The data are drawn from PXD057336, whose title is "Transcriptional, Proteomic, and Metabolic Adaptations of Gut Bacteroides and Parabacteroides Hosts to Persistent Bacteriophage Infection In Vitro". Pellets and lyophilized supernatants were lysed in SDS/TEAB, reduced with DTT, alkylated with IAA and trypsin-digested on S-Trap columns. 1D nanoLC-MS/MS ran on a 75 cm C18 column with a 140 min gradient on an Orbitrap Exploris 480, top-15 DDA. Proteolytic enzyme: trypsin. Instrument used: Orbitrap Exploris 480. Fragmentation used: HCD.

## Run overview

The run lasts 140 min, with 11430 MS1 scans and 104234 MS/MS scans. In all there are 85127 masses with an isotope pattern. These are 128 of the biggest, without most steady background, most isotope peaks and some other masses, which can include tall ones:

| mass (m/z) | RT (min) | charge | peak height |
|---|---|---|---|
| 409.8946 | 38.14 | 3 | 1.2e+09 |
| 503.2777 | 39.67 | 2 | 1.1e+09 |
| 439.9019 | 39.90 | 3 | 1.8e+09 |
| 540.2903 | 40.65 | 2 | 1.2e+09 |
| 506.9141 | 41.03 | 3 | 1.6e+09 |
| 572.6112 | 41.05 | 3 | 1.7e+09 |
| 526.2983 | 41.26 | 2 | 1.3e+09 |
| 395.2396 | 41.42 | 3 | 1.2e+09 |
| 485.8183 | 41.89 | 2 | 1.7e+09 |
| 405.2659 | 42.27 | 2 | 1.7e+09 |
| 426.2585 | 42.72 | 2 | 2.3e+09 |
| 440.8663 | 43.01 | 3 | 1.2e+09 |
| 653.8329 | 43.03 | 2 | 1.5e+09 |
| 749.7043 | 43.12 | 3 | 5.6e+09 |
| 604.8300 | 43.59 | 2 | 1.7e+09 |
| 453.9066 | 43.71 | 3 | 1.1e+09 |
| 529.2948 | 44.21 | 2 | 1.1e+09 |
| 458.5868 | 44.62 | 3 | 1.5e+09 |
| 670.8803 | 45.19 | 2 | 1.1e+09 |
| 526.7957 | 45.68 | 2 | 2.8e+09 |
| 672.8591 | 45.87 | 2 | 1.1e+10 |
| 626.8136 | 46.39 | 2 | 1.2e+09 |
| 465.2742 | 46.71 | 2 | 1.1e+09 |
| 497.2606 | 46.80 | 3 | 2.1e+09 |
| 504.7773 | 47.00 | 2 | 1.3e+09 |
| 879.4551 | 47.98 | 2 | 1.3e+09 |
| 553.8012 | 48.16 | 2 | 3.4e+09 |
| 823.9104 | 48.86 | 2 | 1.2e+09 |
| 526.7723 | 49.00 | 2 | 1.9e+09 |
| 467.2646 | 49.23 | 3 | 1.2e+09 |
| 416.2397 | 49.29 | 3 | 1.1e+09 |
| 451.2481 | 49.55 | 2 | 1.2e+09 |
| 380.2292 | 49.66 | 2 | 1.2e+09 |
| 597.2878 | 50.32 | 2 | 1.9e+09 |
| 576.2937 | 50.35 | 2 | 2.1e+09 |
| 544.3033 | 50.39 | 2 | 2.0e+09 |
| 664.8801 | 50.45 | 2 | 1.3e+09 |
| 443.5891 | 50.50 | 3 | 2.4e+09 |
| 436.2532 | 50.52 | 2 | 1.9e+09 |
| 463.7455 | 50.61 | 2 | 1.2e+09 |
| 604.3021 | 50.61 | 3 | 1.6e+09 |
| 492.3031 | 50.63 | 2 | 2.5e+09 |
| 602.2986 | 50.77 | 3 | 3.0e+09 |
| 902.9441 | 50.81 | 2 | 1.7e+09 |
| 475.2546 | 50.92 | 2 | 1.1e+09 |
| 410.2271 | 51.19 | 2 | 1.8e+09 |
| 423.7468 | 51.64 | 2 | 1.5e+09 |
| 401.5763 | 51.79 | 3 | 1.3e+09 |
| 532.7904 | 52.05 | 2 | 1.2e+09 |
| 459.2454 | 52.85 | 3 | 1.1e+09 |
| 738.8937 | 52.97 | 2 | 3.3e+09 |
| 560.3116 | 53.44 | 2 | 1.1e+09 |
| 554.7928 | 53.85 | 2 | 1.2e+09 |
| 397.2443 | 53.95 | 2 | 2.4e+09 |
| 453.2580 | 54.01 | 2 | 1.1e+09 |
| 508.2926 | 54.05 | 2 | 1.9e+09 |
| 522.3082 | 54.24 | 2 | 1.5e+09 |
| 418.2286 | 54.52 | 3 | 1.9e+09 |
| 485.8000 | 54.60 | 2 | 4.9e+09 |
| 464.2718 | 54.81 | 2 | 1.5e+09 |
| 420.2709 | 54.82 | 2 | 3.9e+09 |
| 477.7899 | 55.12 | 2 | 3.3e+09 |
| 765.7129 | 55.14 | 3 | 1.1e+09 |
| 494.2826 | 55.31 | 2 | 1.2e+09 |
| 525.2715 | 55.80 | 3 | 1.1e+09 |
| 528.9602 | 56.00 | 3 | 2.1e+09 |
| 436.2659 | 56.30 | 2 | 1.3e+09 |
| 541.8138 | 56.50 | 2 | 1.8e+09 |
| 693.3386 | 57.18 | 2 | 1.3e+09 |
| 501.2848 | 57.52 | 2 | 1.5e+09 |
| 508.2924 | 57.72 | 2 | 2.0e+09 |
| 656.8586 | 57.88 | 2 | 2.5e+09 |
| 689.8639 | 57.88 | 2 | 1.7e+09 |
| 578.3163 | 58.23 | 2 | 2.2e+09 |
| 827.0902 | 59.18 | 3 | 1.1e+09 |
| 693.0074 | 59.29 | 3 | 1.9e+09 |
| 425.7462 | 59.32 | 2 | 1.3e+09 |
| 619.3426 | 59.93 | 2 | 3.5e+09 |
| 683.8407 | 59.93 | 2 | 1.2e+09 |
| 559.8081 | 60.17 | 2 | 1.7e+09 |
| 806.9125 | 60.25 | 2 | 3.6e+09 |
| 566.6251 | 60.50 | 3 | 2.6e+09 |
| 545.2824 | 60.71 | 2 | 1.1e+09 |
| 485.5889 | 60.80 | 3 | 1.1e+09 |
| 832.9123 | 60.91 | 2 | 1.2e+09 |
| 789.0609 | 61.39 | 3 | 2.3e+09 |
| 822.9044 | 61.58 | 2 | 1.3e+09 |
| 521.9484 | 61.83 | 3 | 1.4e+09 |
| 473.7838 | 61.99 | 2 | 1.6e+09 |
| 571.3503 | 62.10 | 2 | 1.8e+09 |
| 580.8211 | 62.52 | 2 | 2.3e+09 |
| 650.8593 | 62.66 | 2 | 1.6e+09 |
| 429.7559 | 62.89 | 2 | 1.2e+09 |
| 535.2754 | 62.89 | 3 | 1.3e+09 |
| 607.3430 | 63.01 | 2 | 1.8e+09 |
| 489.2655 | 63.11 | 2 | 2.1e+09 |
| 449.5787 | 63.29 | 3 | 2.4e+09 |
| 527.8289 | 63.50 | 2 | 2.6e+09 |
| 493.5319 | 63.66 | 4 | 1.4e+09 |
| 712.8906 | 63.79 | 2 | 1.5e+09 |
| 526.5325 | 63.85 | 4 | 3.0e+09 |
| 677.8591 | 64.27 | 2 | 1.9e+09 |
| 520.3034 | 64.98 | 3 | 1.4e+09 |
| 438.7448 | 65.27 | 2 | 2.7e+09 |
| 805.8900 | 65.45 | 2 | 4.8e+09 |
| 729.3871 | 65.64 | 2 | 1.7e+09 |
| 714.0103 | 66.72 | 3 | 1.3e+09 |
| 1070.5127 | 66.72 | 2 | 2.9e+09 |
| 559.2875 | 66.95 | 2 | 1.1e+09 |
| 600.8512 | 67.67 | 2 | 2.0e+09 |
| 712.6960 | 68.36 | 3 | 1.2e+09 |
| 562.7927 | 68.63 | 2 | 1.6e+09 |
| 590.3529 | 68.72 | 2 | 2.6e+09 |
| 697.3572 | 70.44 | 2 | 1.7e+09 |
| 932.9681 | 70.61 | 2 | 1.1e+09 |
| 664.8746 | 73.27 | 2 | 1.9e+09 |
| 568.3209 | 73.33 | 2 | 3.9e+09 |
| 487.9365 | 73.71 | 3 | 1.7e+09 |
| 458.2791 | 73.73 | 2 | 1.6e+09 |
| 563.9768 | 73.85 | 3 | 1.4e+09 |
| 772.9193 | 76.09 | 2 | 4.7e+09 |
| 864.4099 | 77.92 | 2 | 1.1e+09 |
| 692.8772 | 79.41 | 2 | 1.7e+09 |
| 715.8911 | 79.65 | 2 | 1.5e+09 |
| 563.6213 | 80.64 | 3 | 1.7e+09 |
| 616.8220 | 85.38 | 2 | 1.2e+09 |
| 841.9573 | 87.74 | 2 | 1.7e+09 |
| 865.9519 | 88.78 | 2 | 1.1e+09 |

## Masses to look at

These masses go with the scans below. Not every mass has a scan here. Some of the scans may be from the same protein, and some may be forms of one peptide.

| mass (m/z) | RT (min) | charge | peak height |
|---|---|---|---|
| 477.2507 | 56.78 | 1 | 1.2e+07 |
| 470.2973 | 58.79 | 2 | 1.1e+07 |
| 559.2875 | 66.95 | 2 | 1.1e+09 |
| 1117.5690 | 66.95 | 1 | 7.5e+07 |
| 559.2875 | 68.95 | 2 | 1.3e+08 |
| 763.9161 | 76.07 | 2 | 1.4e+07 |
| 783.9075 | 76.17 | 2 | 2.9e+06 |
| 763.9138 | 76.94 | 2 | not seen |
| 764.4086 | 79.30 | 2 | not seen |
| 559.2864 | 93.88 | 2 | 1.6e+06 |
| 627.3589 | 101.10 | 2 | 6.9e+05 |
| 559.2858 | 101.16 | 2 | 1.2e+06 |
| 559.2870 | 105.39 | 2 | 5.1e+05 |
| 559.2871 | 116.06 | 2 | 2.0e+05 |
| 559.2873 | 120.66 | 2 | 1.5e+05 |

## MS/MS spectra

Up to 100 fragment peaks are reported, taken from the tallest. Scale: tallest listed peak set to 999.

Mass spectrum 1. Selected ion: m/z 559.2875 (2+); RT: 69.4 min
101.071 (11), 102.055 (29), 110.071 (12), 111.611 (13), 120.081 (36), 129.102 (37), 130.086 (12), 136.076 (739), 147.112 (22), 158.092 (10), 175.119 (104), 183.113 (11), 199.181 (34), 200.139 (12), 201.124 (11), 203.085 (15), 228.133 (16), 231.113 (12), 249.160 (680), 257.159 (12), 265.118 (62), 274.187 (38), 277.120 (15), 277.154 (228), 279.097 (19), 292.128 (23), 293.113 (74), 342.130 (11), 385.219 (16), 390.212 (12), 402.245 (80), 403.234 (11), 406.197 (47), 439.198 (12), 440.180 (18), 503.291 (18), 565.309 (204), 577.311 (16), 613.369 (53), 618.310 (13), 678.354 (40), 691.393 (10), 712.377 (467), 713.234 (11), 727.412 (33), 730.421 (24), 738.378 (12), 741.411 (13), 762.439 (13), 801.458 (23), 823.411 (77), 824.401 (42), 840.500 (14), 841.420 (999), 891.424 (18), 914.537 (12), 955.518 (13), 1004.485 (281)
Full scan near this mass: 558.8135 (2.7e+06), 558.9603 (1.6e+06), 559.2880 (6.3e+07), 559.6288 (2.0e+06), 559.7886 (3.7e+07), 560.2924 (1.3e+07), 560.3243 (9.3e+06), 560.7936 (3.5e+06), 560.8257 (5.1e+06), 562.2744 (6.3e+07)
Fragment assignments: y_1 +R = 175.12, y_2 +V = 274.19, y_3 +Q = 402.25, y_4 +Y = 565.31, y_5 +F = 712.38, y_6 +E = 841.42, y_7 +Y = 1004.49, b_2 +LY = 277.15, b_3 +E = 406.20, y_1-NH3 = 158.09, y_2-NH3 = 257.16, y_3-NH3 = 385.22, y_6-H2O = 823.41, y_6-NH3 = 824.40, a_2 = 249.16, int. QV-CO = 200.14, int. QV = 228.13, int. YE-CO = 265.12, int. EF = 277.12, int. YQ = 292.13, int. YE = 293.11, int. FYQ = 439.20, int. YEF = 440.18, immonium Q = 101.07, immonium E = 102.06, immonium F = 120.08, immonium Y = 136.08
Peptide call: LYEFYQVR, probability 98%
Source protein: Cell surface protein (DWX27_23740, A0AAQ0LIL2, Bacteroides intestinalis)
Another precursor seems to contribute: AMIANILTNR [z=2] - b_2 = 203.09, y_3 = 390.21, y_4 = 503.29, b_7 = 727.41, y_6 = 730.42, y_7 = 801.46, y_8 = 914.54

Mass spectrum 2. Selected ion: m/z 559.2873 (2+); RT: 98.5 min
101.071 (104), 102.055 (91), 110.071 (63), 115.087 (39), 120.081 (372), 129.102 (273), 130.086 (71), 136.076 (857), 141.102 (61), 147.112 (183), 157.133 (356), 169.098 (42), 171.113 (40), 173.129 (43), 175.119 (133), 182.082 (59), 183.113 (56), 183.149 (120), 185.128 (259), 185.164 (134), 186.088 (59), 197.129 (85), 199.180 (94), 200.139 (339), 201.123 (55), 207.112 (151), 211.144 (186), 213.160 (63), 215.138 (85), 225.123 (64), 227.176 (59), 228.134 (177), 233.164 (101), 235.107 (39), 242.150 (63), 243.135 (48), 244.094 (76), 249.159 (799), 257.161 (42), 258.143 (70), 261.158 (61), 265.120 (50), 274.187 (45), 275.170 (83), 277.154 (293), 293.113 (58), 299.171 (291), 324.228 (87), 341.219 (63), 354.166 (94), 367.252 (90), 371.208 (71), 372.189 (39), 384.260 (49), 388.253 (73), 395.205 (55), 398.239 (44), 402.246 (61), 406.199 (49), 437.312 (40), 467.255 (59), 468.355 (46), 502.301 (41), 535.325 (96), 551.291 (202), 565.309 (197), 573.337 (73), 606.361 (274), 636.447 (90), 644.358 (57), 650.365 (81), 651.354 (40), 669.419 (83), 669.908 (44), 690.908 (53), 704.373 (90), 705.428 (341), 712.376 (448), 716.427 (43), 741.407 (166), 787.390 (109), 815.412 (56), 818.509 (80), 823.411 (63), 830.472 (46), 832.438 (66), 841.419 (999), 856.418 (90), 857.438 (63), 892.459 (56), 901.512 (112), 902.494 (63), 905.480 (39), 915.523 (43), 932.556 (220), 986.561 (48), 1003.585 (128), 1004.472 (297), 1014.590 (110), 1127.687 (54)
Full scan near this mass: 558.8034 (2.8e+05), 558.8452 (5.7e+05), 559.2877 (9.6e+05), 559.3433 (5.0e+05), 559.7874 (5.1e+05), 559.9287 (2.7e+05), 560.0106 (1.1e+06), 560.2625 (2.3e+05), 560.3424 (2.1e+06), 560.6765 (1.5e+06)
Same precursor as scan 1, but 29 min later. The peaks in common include that scan's b_2, b_3, y_1, y_2, y_3, y_4, y_5 and y_6.
Fragment assignments: y_1 +R = 175.12, y_2 +V = 274.19, y_3 +Q = 402.25, y_4 +Y = 565.31, y_5 +F = 712.38, y_6 +E = 841.42, b_2 +LY = 277.15, b_3 +E = 406.20, y_2-NH3 = 257.16, y_6-H2O = 823.41, a_2 = 249.16, immonium Q = 101.07, immonium E = 102.06, immonium F = 120.08, immonium Y = 136.08
Peptide call: LYEFYQVR, probability 98%
Source protein: Cell surface protein (DWX27_23740, A0AAQ0LIL2, Bacteroides intestinalis)
Another precursor seems to contribute: IANLVAFLQK [z=2] - y_1 = 147.11, b_2 = 185.13, y_2 = 275.17, b_3 = 299.17, y_3 = 388.25, y_4 = 535.33, y_5 = 606.36, y_6 = 705.43, y_7 = 818.51, y_8 = 932.56

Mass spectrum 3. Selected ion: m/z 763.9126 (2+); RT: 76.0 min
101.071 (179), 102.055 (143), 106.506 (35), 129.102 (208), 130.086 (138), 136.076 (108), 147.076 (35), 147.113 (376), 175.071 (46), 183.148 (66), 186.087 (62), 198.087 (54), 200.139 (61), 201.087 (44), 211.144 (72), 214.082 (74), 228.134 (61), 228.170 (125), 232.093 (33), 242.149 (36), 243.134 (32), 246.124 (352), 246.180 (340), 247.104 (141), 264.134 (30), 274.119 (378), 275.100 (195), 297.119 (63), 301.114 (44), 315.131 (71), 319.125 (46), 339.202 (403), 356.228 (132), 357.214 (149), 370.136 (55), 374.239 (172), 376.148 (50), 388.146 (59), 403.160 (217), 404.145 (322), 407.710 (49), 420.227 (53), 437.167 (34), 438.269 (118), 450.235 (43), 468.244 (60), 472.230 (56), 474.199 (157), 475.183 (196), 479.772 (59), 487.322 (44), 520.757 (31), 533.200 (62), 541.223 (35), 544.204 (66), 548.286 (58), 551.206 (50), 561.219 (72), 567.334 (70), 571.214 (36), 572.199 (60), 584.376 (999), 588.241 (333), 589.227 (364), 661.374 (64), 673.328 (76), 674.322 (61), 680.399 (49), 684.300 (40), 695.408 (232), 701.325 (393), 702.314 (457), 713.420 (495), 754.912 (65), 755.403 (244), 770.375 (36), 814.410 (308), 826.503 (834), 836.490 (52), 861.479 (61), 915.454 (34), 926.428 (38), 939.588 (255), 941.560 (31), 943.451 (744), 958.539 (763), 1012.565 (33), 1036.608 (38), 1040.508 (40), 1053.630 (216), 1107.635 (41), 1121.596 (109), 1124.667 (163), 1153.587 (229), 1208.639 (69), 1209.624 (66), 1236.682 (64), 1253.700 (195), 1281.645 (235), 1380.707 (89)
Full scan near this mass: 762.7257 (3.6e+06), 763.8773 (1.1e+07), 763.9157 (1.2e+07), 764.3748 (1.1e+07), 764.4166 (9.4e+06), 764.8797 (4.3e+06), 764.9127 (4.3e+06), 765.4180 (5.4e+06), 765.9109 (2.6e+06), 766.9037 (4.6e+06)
Fragment assignments: y_1 +K = 147.11, y_2 +V = 246.18, y_3 +Q = 374.24, y_4 +L = 487.32, y_5 +P = 584.38, y_6 +E = 713.42, y_6++ = 357.21, y_7 +I = 826.50, y_8 +I = 939.59, y_9 +N = 1053.63, y_10 +A = 1124.67, b_3 +QYE[-18.0106] = 403.16, b_4 +A = 474.20, b_5 +N = 588.24, b_6 +I = 701.33, b_7 +I = 814.41, b_8 +E = 943.45, b_9 +P = 1040.51, b_10 +L = 1153.59, b_11 +Q = 1281.65, b_12 +V = 1380.71, y_1-H2O = 129.10, y_1-NH3 = 130.09, y_2-H2O = 228.17, y_3-H2O = 356.23, y_6-H2O = 695.41, y_9-NH3 = 1036.61, y_10-NH3 = 1107.64, b_2-H2O = 274.12, b_2-NH3 = 275.10, b_5-NH3 = 571.21, b_6-NH3 = 684.30, b_8-NH3 = 926.43, a_1 = 101.07, a_2 = 264.13, a_6 = 673.33, a_8 = 915.45, precursor-H2O++ = 754.91, precursor-NH3++ = 755.40, int. PL-CO = 183.15, int. AN = 186.09, int. NI-CO = 200.14, int. PL = 211.14, int. NI = 228.13, int. LQ = 242.15, int. IE = 243.13, int. E[-18.0106]AN = 297.12, int. PLQ = 339.20, int. PLQV = 438.27, int. EPLQ = 468.24, immonium E = 102.06, immonium Y = 136.08
Peptide call: QYE[-18.0106]ANIIEPLQVK, probability 65%
Source protein: Cell surface protein (DWX27_23740, A0AAQ0LIL2, Bacteroides intestinalis), if the peptide is right

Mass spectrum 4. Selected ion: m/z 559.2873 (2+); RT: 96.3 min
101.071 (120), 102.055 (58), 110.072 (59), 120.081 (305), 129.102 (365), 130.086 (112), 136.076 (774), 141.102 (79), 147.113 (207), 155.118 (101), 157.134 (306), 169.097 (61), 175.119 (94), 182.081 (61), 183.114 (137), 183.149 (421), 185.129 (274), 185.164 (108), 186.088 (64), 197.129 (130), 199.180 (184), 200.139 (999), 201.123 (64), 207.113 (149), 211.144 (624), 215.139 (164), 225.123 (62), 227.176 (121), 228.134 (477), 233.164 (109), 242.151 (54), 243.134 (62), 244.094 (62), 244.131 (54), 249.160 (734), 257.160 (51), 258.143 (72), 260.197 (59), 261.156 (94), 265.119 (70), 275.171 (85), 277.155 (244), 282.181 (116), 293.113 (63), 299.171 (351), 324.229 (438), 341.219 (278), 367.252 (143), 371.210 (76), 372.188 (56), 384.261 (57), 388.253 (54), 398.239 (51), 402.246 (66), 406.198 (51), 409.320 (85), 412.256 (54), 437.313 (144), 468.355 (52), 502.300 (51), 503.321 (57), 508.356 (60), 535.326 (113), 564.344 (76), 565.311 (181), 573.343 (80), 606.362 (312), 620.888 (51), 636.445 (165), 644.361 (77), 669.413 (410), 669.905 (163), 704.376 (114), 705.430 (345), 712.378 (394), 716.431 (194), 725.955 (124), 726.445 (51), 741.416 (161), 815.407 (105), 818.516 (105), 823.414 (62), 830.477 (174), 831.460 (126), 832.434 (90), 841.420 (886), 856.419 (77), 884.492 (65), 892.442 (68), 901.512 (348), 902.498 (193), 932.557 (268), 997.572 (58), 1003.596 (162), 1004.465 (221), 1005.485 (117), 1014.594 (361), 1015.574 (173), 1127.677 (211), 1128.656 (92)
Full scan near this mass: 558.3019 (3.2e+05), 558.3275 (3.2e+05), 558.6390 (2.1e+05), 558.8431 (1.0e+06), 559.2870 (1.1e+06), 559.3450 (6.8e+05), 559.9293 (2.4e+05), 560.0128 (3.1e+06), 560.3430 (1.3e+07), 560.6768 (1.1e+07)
The same precursor as scan 2, but 2 min earlier. Shared peaks include scan 2's b_2, b_3, y_1, y_3, y_4, y_5 and y_6.
Fragment assignments: y_1 +R = 175.12, y_3 +QV = 402.25, y_4 +Y = 565.31, y_5 +F = 712.38, y_6 +E = 841.42, b_2 +LY = 277.16, b_3 +E = 406.20, y_2-NH3 = 257.16, y_6-H2O = 823.41, a_2 = 249.16, immonium Q = 101.07, immonium E = 102.06, immonium F = 120.08, immonium Y = 136.08
Peptide call: LYEFYQVR, probability 90%
Source protein: Cell surface protein (DWX27_23740, A0AAQ0LIL2, Bacteroides intestinalis)
Another precursor seems to contribute: IANLVAFLQK [z=2] - y_1 = 147.11, b_2 = 185.13, y_2 = 275.17, b_3 = 299.17, y_3 = 388.25, b_4 = 412.26, y_4 = 535.33, y_5 = 606.36, y_6 = 705.43, y_7 = 818.52, y_8 = 932.56, y_9 = 1003.60

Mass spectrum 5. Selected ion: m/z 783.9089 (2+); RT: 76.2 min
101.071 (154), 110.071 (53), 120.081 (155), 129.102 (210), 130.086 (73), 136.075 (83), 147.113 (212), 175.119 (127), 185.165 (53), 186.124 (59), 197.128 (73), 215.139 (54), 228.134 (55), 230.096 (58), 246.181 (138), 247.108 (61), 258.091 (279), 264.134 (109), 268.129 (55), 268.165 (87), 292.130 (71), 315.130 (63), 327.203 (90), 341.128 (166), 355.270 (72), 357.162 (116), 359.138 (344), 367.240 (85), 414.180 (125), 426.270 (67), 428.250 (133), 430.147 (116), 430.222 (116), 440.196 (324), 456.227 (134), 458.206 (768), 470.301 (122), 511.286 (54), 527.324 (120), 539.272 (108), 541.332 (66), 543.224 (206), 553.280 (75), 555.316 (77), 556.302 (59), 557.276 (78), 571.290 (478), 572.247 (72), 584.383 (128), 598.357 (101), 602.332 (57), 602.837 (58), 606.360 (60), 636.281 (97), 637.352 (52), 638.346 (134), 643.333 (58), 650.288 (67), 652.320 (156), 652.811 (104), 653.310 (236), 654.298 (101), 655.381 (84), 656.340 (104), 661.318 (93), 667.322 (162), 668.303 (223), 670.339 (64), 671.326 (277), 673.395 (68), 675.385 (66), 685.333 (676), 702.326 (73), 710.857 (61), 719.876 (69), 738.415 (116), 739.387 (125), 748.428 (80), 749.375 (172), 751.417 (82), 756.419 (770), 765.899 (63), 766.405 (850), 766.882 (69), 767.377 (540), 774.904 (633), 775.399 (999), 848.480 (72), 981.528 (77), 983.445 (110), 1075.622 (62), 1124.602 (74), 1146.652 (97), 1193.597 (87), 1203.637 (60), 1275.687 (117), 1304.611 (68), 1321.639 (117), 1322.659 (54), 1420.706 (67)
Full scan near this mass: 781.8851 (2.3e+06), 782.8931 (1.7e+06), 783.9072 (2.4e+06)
Fragment assignments: y_1 +K = 147.11, y_2 +V = 246.18, y_5 +PLQ = 584.38, y_7 +IE[+21.9819] = 848.48, y_9 +NI = 1075.62, y_10 +A = 1146.65, y_11 +E = 1275.69, y_11++ = 638.35, y_12++ +Y = 719.88, b_2 +QY = 292.13, b_8 = 983.45, b_10 +PL = 1193.60, b_11 +Q = 1321.64, b_12 +V = 1420.71, y_1-H2O = 129.10, y_1-NH3 = 130.09, y_4-NH3 = 470.30, b_11-NH3 = 1304.61, a_1 = 101.07, a_2 = 264.13, precursor-H2O++ = 774.90, precursor-NH3++ = 775.40, int. EAN = 315.13, immonium Y = 136.08
Peptide call: QYEANIIEPLQVK with a sodium ion in place of a proton (+21.982 Da) (unlocalised), probability 70%
Source protein: Cell surface protein (DWX27_23740, A0AAQ0LIL2, Bacteroides intestinalis), if the peptide is right

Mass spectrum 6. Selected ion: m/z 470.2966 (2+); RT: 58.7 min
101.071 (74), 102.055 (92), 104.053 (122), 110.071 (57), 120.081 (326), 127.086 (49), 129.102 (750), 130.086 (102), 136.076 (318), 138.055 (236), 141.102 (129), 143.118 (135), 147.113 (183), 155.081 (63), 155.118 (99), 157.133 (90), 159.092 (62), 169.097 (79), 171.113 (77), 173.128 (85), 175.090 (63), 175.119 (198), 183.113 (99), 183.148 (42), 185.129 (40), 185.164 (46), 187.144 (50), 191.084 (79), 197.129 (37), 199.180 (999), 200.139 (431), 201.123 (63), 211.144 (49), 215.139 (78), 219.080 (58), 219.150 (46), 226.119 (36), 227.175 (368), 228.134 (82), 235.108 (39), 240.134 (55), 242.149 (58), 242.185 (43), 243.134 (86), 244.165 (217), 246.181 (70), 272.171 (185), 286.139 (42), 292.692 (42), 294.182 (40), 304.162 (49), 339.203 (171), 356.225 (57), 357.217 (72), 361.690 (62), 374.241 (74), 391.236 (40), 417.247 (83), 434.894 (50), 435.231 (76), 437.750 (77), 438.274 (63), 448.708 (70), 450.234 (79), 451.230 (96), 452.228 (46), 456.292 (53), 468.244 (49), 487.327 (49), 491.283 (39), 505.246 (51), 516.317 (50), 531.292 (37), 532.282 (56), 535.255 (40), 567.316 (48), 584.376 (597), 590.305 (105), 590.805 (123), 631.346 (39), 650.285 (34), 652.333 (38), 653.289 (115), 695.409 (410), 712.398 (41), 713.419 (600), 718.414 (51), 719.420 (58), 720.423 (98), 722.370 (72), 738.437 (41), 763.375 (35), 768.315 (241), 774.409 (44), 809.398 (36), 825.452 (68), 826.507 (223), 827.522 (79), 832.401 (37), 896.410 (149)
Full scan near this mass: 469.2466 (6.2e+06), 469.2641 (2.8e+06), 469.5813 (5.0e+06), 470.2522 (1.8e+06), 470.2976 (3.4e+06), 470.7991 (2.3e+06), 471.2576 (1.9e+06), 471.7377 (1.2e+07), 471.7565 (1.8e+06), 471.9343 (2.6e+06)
Fragment assignments: y_1 +K = 147.11, y_2 +V = 246.18, y_3 +Q = 374.24, y_4 +L = 487.33, y_4++ = 244.17, y_5 +P = 584.38, y_5++ = 292.69, y_6 +E = 713.42, y_6++ = 357.22, y_7 +I = 826.51, b_2 +II = 227.18, b_3 +E = 356.23, y_1-H2O = 129.10, y_1-NH3 = 130.09, y_6-H2O = 695.41, a_2 = 199.18, int. PLQ = 339.20, int. PLQV = 438.27, int. EPLQ = 468.24, immonium Q = 101.07, immonium E = 102.06
Peptide call: IIEPLQVK, probability 99%
Source protein: Cell surface protein (DWX27_23740, A0AAQ0LIL2, Bacteroides intestinalis)

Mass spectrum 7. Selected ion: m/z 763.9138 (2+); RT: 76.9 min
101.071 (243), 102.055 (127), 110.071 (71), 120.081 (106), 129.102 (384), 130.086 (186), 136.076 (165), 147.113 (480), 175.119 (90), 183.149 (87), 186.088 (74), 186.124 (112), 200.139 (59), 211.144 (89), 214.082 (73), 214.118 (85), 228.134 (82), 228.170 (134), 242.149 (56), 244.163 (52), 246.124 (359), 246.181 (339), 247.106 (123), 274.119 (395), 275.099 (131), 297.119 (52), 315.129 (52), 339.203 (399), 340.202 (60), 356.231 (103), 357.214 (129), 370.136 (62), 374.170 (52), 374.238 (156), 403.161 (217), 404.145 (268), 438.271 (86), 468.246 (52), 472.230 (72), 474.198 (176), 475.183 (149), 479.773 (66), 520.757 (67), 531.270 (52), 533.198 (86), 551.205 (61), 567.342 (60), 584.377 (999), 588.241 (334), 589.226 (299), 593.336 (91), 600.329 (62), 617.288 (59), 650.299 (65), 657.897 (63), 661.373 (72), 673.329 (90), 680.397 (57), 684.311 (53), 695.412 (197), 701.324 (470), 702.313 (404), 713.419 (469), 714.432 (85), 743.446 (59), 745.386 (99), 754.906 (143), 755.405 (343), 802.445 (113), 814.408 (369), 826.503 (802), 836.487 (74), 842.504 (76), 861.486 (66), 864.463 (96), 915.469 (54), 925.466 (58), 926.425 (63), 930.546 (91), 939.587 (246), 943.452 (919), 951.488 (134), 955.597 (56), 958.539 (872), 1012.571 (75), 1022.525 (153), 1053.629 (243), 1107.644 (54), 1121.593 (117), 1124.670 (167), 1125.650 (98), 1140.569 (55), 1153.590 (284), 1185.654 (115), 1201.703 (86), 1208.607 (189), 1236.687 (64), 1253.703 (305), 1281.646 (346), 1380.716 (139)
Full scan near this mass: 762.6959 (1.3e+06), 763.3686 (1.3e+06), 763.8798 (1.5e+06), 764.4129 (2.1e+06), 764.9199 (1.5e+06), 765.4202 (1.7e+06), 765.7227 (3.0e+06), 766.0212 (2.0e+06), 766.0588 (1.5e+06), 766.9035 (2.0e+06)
Compared with scan 6, the neutral mass is about 587.23 Da heavier. The peaks in common include that scan's y_1, y_2, y_3, y_5, y_6, y_6++ and y_7. Moved by the same mass: that scan's b_2 to 814.41 (b_7 here), b_3 to 943.45 (b_8 here).
Fragment assignments: y_1 +K = 147.11, y_2 +V = 246.18, y_3 +Q = 374.24, y_5 +PL = 584.38, y_6 +E = 713.42, y_6++ = 357.21, y_7 +I = 826.50, y_8 +I = 939.59, y_9 +N = 1053.63, y_10 +A = 1124.67, b_3 +QYE[-18.0106] = 403.16, b_4 +A = 474.20, b_5 +N = 588.24, b_6 +I = 701.32, b_7 +I = 814.41, b_8 +E = 943.45, b_10 +PL = 1153.59, b_11 +Q = 1281.65, b_12 +V = 1380.72, y_1-H2O = 129.10, y_1-NH3 = 130.09, y_2-H2O = 228.17, y_3-H2O = 356.23, y_6-H2O = 695.41, y_10-NH3 = 1107.64, b_2-H2O = 274.12, b_2-NH3 = 275.10, b_8-NH3 = 926.43, a_1 = 101.07, a_6 = 673.33, precursor-H2O++ = 754.91, precursor-NH3++ = 755.41, int. PL-CO = 183.15, int. AN = 186.09, int. NI-CO = 200.14, int. PL = 211.14, int. NI = 228.13, int. LQ = 242.15, int. E[-18.0106]AN = 297.12, int. PLQ = 339.20, int. PLQV = 438.27, int. EPLQ = 468.25, immonium E = 102.06, immonium Y = 136.08
Peptide call: QYE[-18.0106]ANIIEPLQVK, probability 75%
Source protein: Cell surface protein (DWX27_23740, A0AAQ0LIL2, Bacteroides intestinalis), if the peptide is right

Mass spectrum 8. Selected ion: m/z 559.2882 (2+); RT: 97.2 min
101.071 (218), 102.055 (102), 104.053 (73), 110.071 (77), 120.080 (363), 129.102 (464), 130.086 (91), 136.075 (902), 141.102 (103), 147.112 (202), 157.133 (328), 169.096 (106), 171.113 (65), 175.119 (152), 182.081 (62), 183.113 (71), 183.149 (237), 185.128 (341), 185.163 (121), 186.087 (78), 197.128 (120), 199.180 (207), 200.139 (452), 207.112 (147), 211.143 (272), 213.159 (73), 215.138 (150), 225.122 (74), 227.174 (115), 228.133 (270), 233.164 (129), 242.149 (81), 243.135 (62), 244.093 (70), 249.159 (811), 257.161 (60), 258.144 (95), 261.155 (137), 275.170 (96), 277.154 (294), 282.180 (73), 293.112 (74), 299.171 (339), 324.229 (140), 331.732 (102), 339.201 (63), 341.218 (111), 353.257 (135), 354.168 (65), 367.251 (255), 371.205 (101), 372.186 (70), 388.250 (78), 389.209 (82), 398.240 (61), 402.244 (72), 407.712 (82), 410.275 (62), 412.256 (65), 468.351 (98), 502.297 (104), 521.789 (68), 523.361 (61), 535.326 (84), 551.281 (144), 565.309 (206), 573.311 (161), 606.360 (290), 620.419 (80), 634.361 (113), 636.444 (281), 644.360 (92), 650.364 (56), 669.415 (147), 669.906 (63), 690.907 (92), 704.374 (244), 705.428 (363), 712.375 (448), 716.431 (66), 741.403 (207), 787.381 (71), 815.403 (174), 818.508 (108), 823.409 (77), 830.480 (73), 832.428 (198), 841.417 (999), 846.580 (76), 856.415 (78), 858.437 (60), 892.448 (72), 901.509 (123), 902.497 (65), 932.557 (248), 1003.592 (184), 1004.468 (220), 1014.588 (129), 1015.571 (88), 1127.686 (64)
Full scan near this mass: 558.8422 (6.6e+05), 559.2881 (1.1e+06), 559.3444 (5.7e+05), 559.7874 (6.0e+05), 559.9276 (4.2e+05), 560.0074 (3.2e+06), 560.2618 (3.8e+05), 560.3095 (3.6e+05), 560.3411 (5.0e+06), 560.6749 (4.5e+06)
Same precursor as scan 1, but 28 min later. The peaks in common include that scan's b_2, y_1, y_3, y_4, y_5 and y_6.
Fragment assignments: y_1 +R = 175.12, y_3 +QV = 402.24, y_4 +Y = 565.31, y_5 +F = 712.38, y_6 +E = 841.42, b_2 +LY = 277.15, y_2-NH3 = 257.16, y_6-H2O = 823.41, a_2 = 249.16, immonium Q = 101.07, immonium E = 102.06, immonium F = 120.08, immonium Y = 136.08
Peptide call: LYEFYQVR, probability 95%
Source protein: Cell surface protein (DWX27_23740, A0AAQ0LIL2, Bacteroides intestinalis)
Another precursor seems to contribute: IANLVAFLQK [z=2] - y_1 = 147.11, b_2 = 185.13, y_2 = 275.17, b_3 = 299.17, b_4 = 412.26, y_5 = 606.36, y_6 = 705.43, y_7 = 818.51, y_8 = 932.56, y_9 = 1003.59

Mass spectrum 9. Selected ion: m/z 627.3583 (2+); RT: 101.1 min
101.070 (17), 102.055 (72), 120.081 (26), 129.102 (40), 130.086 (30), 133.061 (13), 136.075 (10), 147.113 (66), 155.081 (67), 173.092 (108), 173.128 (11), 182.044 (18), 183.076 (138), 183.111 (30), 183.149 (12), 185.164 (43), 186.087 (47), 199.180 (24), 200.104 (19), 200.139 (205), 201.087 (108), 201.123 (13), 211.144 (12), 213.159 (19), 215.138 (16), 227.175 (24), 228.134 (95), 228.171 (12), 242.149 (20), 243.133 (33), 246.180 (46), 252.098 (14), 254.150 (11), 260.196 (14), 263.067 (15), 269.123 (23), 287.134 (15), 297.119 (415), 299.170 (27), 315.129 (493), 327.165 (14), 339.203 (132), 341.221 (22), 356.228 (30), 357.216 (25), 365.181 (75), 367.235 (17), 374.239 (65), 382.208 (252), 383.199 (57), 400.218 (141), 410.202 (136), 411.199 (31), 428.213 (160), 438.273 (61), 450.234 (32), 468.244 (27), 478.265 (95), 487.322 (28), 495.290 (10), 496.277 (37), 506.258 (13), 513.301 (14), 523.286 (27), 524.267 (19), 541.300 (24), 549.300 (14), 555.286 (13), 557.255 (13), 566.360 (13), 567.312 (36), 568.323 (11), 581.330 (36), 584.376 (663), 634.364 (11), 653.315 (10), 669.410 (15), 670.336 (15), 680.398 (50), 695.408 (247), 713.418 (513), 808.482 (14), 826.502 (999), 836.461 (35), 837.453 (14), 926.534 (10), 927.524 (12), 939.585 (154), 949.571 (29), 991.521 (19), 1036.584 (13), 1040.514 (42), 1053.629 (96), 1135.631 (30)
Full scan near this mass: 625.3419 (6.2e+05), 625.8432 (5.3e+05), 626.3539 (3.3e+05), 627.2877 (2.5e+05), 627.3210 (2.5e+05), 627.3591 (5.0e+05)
Against scan 6, the neutral mass is about 314.12 Da heavier. Recurring here: that scan's y_1, y_2, y_3, y_4, y_5, y_6, y_6++ and y_7. Shifted by that mass: scan 6's b_2 to 541.30 (b_5 here), b_3 to 670.34 (b_6 here).
Fragment assignments: y_1 +K = 147.11, y_2 +V = 246.18, y_3 +Q = 374.24, y_4 +L = 487.32, y_5 +P = 584.38, y_6 +E = 713.42, y_6++ = 357.22, y_7 +I = 826.50, y_8 +I = 939.59, y_9 +N = 1053.63, b_2 +EA = 201.09, b_3 +N = 315.13, b_4 +I = 428.21, b_5 +I = 541.30, b_6 +E = 670.34, y_1-H2O = 129.10, y_1-NH3 = 130.09, y_2-H2O = 228.17, y_3-H2O = 356.23, y_6-H2O = 695.41, b_2-H2O = 183.08, b_3-H2O = 297.12, b_4-H2O = 410.20, b_5-H2O = 523.29, b_5-NH3 = 524.27, b_6-NH3 = 653.32, a_1 = 102.06, a_2 = 173.09, a_3 = 287.13, a_4 = 400.22, a_5 = 513.30, int. PL-CO = 183.15, int. AN = 186.09, int. II-CO = 199.18, int. NI-CO = 200.14, int. PL = 211.14, int. IE-CO = 215.14, int. II = 227.18, int. NI = 228.13, int. LQ = 242.15, int. IE = 243.13, int. ANI = 299.17, int. PLQ = 339.20, int. NII = 341.22, int. PLQV = 438.27, int. EPLQ = 468.24, immonium Q = 101.07
Peptide call: EANIIEPLQVK, probability 99%
Source protein: Cell surface protein (DWX27_23740, A0AAQ0LIL2, Bacteroides intestinalis)

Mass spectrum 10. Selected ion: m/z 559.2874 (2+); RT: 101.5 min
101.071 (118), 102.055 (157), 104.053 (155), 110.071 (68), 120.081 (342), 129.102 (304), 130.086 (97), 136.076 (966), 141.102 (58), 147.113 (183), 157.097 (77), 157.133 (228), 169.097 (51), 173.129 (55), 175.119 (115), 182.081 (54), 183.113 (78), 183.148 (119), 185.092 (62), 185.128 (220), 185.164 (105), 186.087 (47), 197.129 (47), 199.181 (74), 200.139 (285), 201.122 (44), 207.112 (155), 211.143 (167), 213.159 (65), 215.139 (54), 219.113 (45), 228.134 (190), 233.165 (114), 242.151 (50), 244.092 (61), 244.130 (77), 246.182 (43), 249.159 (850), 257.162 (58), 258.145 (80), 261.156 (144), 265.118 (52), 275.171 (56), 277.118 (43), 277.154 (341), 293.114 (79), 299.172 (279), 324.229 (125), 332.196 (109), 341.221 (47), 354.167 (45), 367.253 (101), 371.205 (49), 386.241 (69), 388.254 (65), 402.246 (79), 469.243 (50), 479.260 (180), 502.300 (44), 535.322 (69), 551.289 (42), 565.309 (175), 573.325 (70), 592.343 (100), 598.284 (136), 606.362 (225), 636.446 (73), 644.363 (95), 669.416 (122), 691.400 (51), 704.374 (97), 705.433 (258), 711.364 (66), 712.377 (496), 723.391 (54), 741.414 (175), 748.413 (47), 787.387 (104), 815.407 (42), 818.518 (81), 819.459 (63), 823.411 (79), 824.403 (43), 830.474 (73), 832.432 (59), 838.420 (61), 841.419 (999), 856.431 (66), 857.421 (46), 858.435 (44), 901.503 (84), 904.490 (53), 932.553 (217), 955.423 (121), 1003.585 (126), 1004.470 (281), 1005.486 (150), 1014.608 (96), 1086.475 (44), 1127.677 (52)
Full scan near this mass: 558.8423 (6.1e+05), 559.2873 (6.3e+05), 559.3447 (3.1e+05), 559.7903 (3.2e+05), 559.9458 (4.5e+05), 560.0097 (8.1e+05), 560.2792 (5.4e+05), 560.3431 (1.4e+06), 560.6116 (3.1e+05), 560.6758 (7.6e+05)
Same precursor as scan 1, but 32 min later. The peaks in common include scan 1's b_2, y_1, y_3, y_4, y_5 and y_6.
Fragment assignments: y_1 +R = 175.12, y_3 +QV = 402.25, y_4 +Y = 565.31, y_5 +F = 712.38, y_6 +E = 841.42, b_2 +LY = 277.15, y_2-NH3 = 257.16, y_6-H2O = 823.41, a_2 = 249.16, immonium Q = 101.07, immonium E = 102.06, immonium F = 120.08, immonium Y = 136.08
Peptide call: LYEFYQVR, probability 95%
Source protein: Cell surface protein (DWX27_23740, A0AAQ0LIL2, Bacteroides intestinalis)
Another precursor seems to contribute: IANLVAFLQK [z=2] - y_1 = 147.11, b_2 = 185.13, y_2 = 275.17, b_3 = 299.17, y_3 = 388.25, y_4 = 535.32, y_5 = 606.36, y_6 = 705.43, y_7 = 818.52, y_8 = 932.55

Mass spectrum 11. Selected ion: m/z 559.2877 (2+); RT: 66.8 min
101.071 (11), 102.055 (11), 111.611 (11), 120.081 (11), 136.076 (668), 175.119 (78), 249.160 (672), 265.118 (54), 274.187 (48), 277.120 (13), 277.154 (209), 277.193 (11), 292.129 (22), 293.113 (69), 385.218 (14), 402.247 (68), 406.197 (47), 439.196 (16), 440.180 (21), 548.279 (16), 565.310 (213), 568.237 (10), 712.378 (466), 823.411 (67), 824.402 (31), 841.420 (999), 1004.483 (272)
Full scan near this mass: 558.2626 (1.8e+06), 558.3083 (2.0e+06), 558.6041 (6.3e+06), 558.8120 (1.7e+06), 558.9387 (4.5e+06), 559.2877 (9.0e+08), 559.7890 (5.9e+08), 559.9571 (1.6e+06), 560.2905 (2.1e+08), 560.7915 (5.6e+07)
The same precursor as scan 1, but 3 min earlier. Shared peaks include that scan's b_3, y_1, y_2, y_3, y_4, y_5, y_6 and y_7.
Fragment assignments: y_1 +R = 175.12, y_2 +V = 274.19, y_3 +Q = 402.25, y_4 +Y = 565.31, y_5 +F = 712.38, y_6 +E = 841.42, y_7 +Y = 1004.48, b_2 +LY = 277.15, b_3 +E = 406.20, y_3-NH3 = 385.22, y_4-NH3 = 548.28, y_6-H2O = 823.41, a_2 = 249.16, int. YE-CO = 265.12, int. EF = 277.12, int. YQ = 292.13, int. YE = 293.11, int. FYQ = 439.20, int. YEF = 440.18, int. EFYQ = 568.24, immonium Q = 101.07, immonium E = 102.06, immonium F = 120.08, immonium Y = 136.08
Peptide call: LYEFYQVR, probability 99%
Source protein: Cell surface protein (DWX27_23740, A0AAQ0LIL2, Bacteroides intestinalis)

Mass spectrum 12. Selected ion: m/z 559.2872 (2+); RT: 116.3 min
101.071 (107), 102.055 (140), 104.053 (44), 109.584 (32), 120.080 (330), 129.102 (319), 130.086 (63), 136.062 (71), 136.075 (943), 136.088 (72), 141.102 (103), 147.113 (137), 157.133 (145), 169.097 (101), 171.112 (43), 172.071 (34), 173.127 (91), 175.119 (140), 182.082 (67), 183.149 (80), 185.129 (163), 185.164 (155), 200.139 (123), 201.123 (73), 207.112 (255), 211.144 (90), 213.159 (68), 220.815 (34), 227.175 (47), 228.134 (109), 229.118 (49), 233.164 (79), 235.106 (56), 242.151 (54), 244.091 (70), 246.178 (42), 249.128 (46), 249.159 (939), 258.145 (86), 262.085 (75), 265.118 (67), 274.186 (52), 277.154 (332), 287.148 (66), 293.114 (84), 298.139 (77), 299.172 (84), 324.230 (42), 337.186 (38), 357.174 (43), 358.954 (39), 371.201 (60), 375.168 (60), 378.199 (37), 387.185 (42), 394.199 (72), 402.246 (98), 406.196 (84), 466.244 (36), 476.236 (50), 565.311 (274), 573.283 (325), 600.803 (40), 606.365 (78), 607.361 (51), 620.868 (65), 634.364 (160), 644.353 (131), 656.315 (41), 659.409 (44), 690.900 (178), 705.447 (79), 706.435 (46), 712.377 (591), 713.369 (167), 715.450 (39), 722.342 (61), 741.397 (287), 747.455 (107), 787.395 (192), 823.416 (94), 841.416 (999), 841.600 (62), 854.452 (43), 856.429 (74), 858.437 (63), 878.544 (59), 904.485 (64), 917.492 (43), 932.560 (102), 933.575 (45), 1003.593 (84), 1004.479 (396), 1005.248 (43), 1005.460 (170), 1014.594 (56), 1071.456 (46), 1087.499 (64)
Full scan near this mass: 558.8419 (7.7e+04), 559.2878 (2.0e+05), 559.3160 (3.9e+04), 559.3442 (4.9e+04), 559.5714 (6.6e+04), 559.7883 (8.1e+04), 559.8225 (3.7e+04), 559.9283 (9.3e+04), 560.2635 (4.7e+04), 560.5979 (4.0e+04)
The same precursor as scan 2, but 18 min later. Shared peaks include that scan's b_2, b_3, y_1, y_2, y_3, y_4, y_5 and y_6.
Fragment assignments: y_1 +R = 175.12, y_2 +V = 274.19, y_3 +Q = 402.25, y_4 +Y = 565.31, y_5 +F = 712.38, y_6 +E = 841.42, y_7 +Y = 1004.48, b_2 +LY = 277.15, b_3 +E = 406.20, y_6-H2O = 823.42, a_2 = 249.16, a_3 = 378.20, int. QV-CO = 200.14, int. QV = 228.13, int. YE-CO = 265.12, int. YE = 293.11, immonium Q = 101.07, immonium E = 102.06, immonium F = 120.08, immonium Y = 136.08
Peptide call: LYEFYQVR, probability 98%
Source protein: Cell surface protein (DWX27_23740, A0AAQ0LIL2, Bacteroides intestinalis)

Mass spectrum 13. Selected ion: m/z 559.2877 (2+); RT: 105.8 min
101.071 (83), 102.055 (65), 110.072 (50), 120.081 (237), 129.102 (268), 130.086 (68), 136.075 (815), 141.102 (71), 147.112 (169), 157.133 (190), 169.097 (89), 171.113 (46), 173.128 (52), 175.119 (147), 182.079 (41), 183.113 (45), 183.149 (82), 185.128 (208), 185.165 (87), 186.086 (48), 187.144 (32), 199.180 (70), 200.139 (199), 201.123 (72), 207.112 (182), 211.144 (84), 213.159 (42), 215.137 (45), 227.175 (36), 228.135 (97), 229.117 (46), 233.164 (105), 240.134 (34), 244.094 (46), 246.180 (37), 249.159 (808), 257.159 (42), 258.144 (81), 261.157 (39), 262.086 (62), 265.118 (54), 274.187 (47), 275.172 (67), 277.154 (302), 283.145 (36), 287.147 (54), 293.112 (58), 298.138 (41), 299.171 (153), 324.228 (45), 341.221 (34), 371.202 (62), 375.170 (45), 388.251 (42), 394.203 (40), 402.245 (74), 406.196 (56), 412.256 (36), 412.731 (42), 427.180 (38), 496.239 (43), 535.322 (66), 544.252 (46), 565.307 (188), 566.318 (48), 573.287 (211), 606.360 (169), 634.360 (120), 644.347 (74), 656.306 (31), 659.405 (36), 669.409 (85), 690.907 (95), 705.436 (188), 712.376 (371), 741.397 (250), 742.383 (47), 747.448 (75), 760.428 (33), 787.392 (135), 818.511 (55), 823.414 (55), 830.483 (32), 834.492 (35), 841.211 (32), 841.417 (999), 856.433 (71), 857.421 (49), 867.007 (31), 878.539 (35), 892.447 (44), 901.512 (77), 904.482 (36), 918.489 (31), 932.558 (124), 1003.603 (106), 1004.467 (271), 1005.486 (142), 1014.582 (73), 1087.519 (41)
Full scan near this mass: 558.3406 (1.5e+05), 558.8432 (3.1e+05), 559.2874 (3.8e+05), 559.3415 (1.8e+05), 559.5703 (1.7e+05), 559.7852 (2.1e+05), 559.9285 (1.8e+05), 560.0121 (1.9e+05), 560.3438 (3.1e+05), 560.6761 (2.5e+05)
Same precursor as scan 11, but 39 min later. The peaks in common include that scan's b_2, b_3, y_1, y_2, y_3, y_4, y_5 and y_6.
Fragment assignments: y_1 +R = 175.12, y_2 +V = 274.19, y_3 +Q = 402.25, y_4 +Y = 565.31, y_5 +F = 712.38, y_6 +E = 841.42, b_2 +LY = 277.15, b_3 +E = 406.20, y_2-NH3 = 257.16, y_6-H2O = 823.41, a_2 = 249.16, int. QV-CO = 200.14, int. QV = 228.14, int. YE-CO = 265.12, int. YE = 293.11, immonium Q = 101.07, immonium E = 102.06, immonium F = 120.08, immonium Y = 136.08
Peptide call: LYEFYQVR, probability 98%
Source protein: Cell surface protein (DWX27_23740, A0AAQ0LIL2, Bacteroides intestinalis)
Another precursor seems to contribute: IANLVAFLQK [z=2] - y_1 = 147.11, b_2 = 185.13, y_2 = 275.17, b_3 = 299.17, b_4 = 412.26, y_4 = 535.32, y_5 = 606.36, y_7 = 818.51, y_8 = 932.56

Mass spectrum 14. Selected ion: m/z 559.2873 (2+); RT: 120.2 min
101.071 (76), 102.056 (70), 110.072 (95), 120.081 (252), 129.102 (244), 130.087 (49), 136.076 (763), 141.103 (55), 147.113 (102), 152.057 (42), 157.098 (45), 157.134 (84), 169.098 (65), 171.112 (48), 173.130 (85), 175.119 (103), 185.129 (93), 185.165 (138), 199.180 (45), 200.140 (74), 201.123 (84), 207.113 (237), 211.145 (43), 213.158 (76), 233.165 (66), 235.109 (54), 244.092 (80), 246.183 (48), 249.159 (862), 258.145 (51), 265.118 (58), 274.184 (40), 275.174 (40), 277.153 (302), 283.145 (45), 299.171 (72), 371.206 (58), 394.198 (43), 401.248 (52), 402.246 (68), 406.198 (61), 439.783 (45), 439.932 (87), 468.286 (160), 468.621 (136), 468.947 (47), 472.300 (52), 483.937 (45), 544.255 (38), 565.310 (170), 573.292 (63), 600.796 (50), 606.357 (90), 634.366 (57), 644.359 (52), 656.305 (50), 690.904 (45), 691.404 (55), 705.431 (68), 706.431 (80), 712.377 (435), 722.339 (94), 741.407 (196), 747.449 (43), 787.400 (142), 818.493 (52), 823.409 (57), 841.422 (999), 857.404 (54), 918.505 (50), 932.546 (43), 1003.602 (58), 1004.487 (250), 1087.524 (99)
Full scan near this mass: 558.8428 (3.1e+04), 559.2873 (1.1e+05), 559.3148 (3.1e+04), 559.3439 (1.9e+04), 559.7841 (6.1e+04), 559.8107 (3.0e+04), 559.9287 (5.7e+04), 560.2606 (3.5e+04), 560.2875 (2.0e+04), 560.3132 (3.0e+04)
The same precursor as scan 2, but 22 min later. Shared peaks include scan 2's b_2, b_3, y_1, y_2, y_3, y_4, y_5 and y_6.
Fragment assignments: y_1 +R = 175.12, y_2 +V = 274.18, y_3 +Q = 402.25, y_4 +Y = 565.31, y_5 +F = 712.38, y_6 +E = 841.42, y_7 +Y = 1004.49, b_2 +LY = 277.15, b_3 +E = 406.20, y_6-H2O = 823.41, a_2 = 249.16, immonium Q = 101.07, immonium E = 102.06, immonium F = 120.08, immonium Y = 136.08
Peptide call: LYEFYQVR, probability 98%
Source protein: Cell surface protein (DWX27_23740, A0AAQ0LIL2, Bacteroides intestinalis)

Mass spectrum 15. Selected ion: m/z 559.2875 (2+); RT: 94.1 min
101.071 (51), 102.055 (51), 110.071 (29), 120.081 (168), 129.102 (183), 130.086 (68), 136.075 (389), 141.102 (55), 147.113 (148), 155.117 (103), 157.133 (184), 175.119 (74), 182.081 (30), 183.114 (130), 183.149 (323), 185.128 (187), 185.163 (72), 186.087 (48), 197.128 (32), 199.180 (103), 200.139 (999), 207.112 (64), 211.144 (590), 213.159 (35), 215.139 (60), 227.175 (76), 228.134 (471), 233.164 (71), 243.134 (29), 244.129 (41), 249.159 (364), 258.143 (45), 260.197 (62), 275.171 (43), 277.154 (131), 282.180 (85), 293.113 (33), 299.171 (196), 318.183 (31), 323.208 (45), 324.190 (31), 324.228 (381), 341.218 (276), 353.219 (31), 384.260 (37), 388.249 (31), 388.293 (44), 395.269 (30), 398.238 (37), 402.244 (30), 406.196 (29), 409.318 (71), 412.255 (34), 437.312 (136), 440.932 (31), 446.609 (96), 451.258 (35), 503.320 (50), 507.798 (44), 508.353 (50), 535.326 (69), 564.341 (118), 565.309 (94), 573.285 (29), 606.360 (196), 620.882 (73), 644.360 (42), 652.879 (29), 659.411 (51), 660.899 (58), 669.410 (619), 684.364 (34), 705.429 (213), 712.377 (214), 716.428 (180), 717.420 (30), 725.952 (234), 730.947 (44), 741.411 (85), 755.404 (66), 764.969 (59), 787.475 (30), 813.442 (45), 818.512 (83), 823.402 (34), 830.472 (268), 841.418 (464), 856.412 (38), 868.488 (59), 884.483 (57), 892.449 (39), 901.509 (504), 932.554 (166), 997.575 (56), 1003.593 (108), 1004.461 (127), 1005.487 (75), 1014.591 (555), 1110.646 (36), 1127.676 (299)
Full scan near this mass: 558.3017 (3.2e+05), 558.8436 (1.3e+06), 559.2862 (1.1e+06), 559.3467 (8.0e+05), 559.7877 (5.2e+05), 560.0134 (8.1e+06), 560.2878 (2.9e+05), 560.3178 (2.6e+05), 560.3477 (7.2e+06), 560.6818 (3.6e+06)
The same precursor as scan 1, but 25 min later. The peaks in common include scan 1's b_2, b_3, y_1, y_3, y_4, y_5 and y_6.
Fragment assignments: y_1 +R = 175.12, y_3 +QV = 402.24, y_4 +Y = 565.31, y_5 +F = 712.38, y_6 +E = 841.42, b_2 +LY = 277.15, b_3 +E = 406.20, y_6-H2O = 823.40, a_2 = 249.16, immonium Q = 101.07, immonium E = 102.06, immonium F = 120.08, immonium Y = 136.08
Peptide call: LYEFYQVR, probability 60%
Source protein: Cell surface protein (DWX27_23740, A0AAQ0LIL2, Bacteroides intestinalis), if the peptide is right
Another precursor seems to contribute: NLLPLIIANGGVDKIK [z=3] - y_1 = 147.11, b_2 = 228.13, y_2 = 260.20, b_3 = 341.22, y_3 = 388.29, y_4 = 503.32, y_6 = 659.41, y_7 = 716.43, y_8 = 830.47, y_9 = 901.51, y_10 = 1014.59, y_11 = 1127.68

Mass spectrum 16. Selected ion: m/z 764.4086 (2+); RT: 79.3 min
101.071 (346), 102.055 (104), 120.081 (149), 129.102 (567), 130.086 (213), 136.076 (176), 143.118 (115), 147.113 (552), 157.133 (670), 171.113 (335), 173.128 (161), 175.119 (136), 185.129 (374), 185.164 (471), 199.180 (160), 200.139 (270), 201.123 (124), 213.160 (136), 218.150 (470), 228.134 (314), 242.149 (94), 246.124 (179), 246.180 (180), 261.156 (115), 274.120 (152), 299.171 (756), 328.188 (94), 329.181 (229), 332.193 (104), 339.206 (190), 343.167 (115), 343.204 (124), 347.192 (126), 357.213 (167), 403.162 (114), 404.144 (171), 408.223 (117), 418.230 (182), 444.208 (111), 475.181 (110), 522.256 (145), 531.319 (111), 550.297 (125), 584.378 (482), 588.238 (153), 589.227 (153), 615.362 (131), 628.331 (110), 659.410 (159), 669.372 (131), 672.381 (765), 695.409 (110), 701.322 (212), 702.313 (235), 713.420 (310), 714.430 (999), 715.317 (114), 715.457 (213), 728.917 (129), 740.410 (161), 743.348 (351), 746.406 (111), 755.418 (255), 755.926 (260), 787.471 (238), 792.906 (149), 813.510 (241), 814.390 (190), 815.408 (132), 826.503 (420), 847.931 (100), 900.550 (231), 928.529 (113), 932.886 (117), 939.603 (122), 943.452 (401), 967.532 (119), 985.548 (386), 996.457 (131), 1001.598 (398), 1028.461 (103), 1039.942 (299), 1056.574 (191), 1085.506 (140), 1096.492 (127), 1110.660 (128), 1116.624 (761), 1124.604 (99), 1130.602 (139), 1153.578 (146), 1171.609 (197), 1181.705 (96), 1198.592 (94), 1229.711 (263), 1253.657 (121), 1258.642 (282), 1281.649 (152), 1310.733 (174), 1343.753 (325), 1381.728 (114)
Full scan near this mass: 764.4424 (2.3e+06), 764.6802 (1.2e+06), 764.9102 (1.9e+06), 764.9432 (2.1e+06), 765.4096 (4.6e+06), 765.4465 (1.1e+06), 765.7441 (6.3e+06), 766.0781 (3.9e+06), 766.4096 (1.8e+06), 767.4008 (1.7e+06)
Against scan 9, the neutral mass is about 274.10 Da heavier. Recurring here: that scan's y_1, y_2, y_5, y_6, y_6++, y_7 and y_8. Shifted by that mass: that scan's b_3 to 589.23 (b_5 here), b_4 to 702.31 (b_6 here), b_5 to 815.41 (b_7 here).
Fragment assignments: y_1 +K = 147.11, y_2 +V = 246.18, y_5 +PLQ = 584.38, y_6 +E = 713.42, y_6++ = 357.21, y_7 +I = 826.50, y_8 +I = 939.60, b_5 = 589.23, b_6 +I = 702.31, b_7 +I = 815.41, y_1-H2O = 129.10, y_1-NH3 = 130.09, y_6-H2O = 695.41, y_12-H2O = 1381.73, b_2-H2O = 274.12, b_3-H2O = 403.16, b_3-NH3 = 404.14, b_4-NH3 = 475.18, a_1 = 101.07, immonium E = 102.06, immonium Y = 136.08
Peptide call: QYEAN[-17.0265]IIEPLQVK, probability 70%
Source protein: Cell surface protein (DWX27_23740, A0AAQ0LIL2, Bacteroides intestinalis), if the peptide is right

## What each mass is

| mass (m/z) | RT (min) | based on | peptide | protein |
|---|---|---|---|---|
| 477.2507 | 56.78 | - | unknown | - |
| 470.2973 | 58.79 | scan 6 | IIEPLQVK | Cell surface protein (A0AAQ0LIL2) |
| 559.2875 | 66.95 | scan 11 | LYEFYQVR | Cell surface protein (A0AAQ0LIL2) |
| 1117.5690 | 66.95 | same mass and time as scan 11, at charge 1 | LYEFYQVR | Cell surface protein (A0AAQ0LIL2) |
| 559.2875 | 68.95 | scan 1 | LYEFYQVR | Cell surface protein (A0AAQ0LIL2) |
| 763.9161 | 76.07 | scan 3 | QYE[-18.0106]ANIIEPLQVK (uncertain) | Cell surface protein (A0AAQ0LIL2), if the peptide is right |
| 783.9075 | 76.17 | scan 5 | QYEANIIEPLQVK plus a sodium ion in place of a proton (+21.982 Da), site not determined (uncertain) | Cell surface protein (A0AAQ0LIL2), if the peptide is right |
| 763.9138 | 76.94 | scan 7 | QYE[-18.0106]ANIIEPLQVK (uncertain) | Cell surface protein (A0AAQ0LIL2), if the peptide is right |
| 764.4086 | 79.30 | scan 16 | QYEAN[-17.0265]IIEPLQVK (uncertain) | Cell surface protein (A0AAQ0LIL2), if the peptide is right |
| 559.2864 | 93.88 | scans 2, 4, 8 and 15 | LYEFYQVR | Cell surface protein (A0AAQ0LIL2) |
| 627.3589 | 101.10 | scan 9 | EANIIEPLQVK | Cell surface protein (A0AAQ0LIL2) |
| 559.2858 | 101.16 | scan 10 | LYEFYQVR | Cell surface protein (A0AAQ0LIL2) |
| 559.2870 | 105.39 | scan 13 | LYEFYQVR | Cell surface protein (A0AAQ0LIL2) |
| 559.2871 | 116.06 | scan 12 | LYEFYQVR | Cell surface protein (A0AAQ0LIL2) |
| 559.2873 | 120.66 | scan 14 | LYEFYQVR | Cell surface protein (A0AAQ0LIL2) |

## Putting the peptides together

- Scans 1, 2, 4, 6, 8, 9, 10, 11, 12, 13 and 14: 3 peptides of Cell surface protein (DWX27_23740, A0AAQ0LIL2, Bacteroides intestinalis). These scans cover residues 879-889 and 936-943 of its 1050 residues. Scans 3, 5, 7, 15 and 16 may belong here too.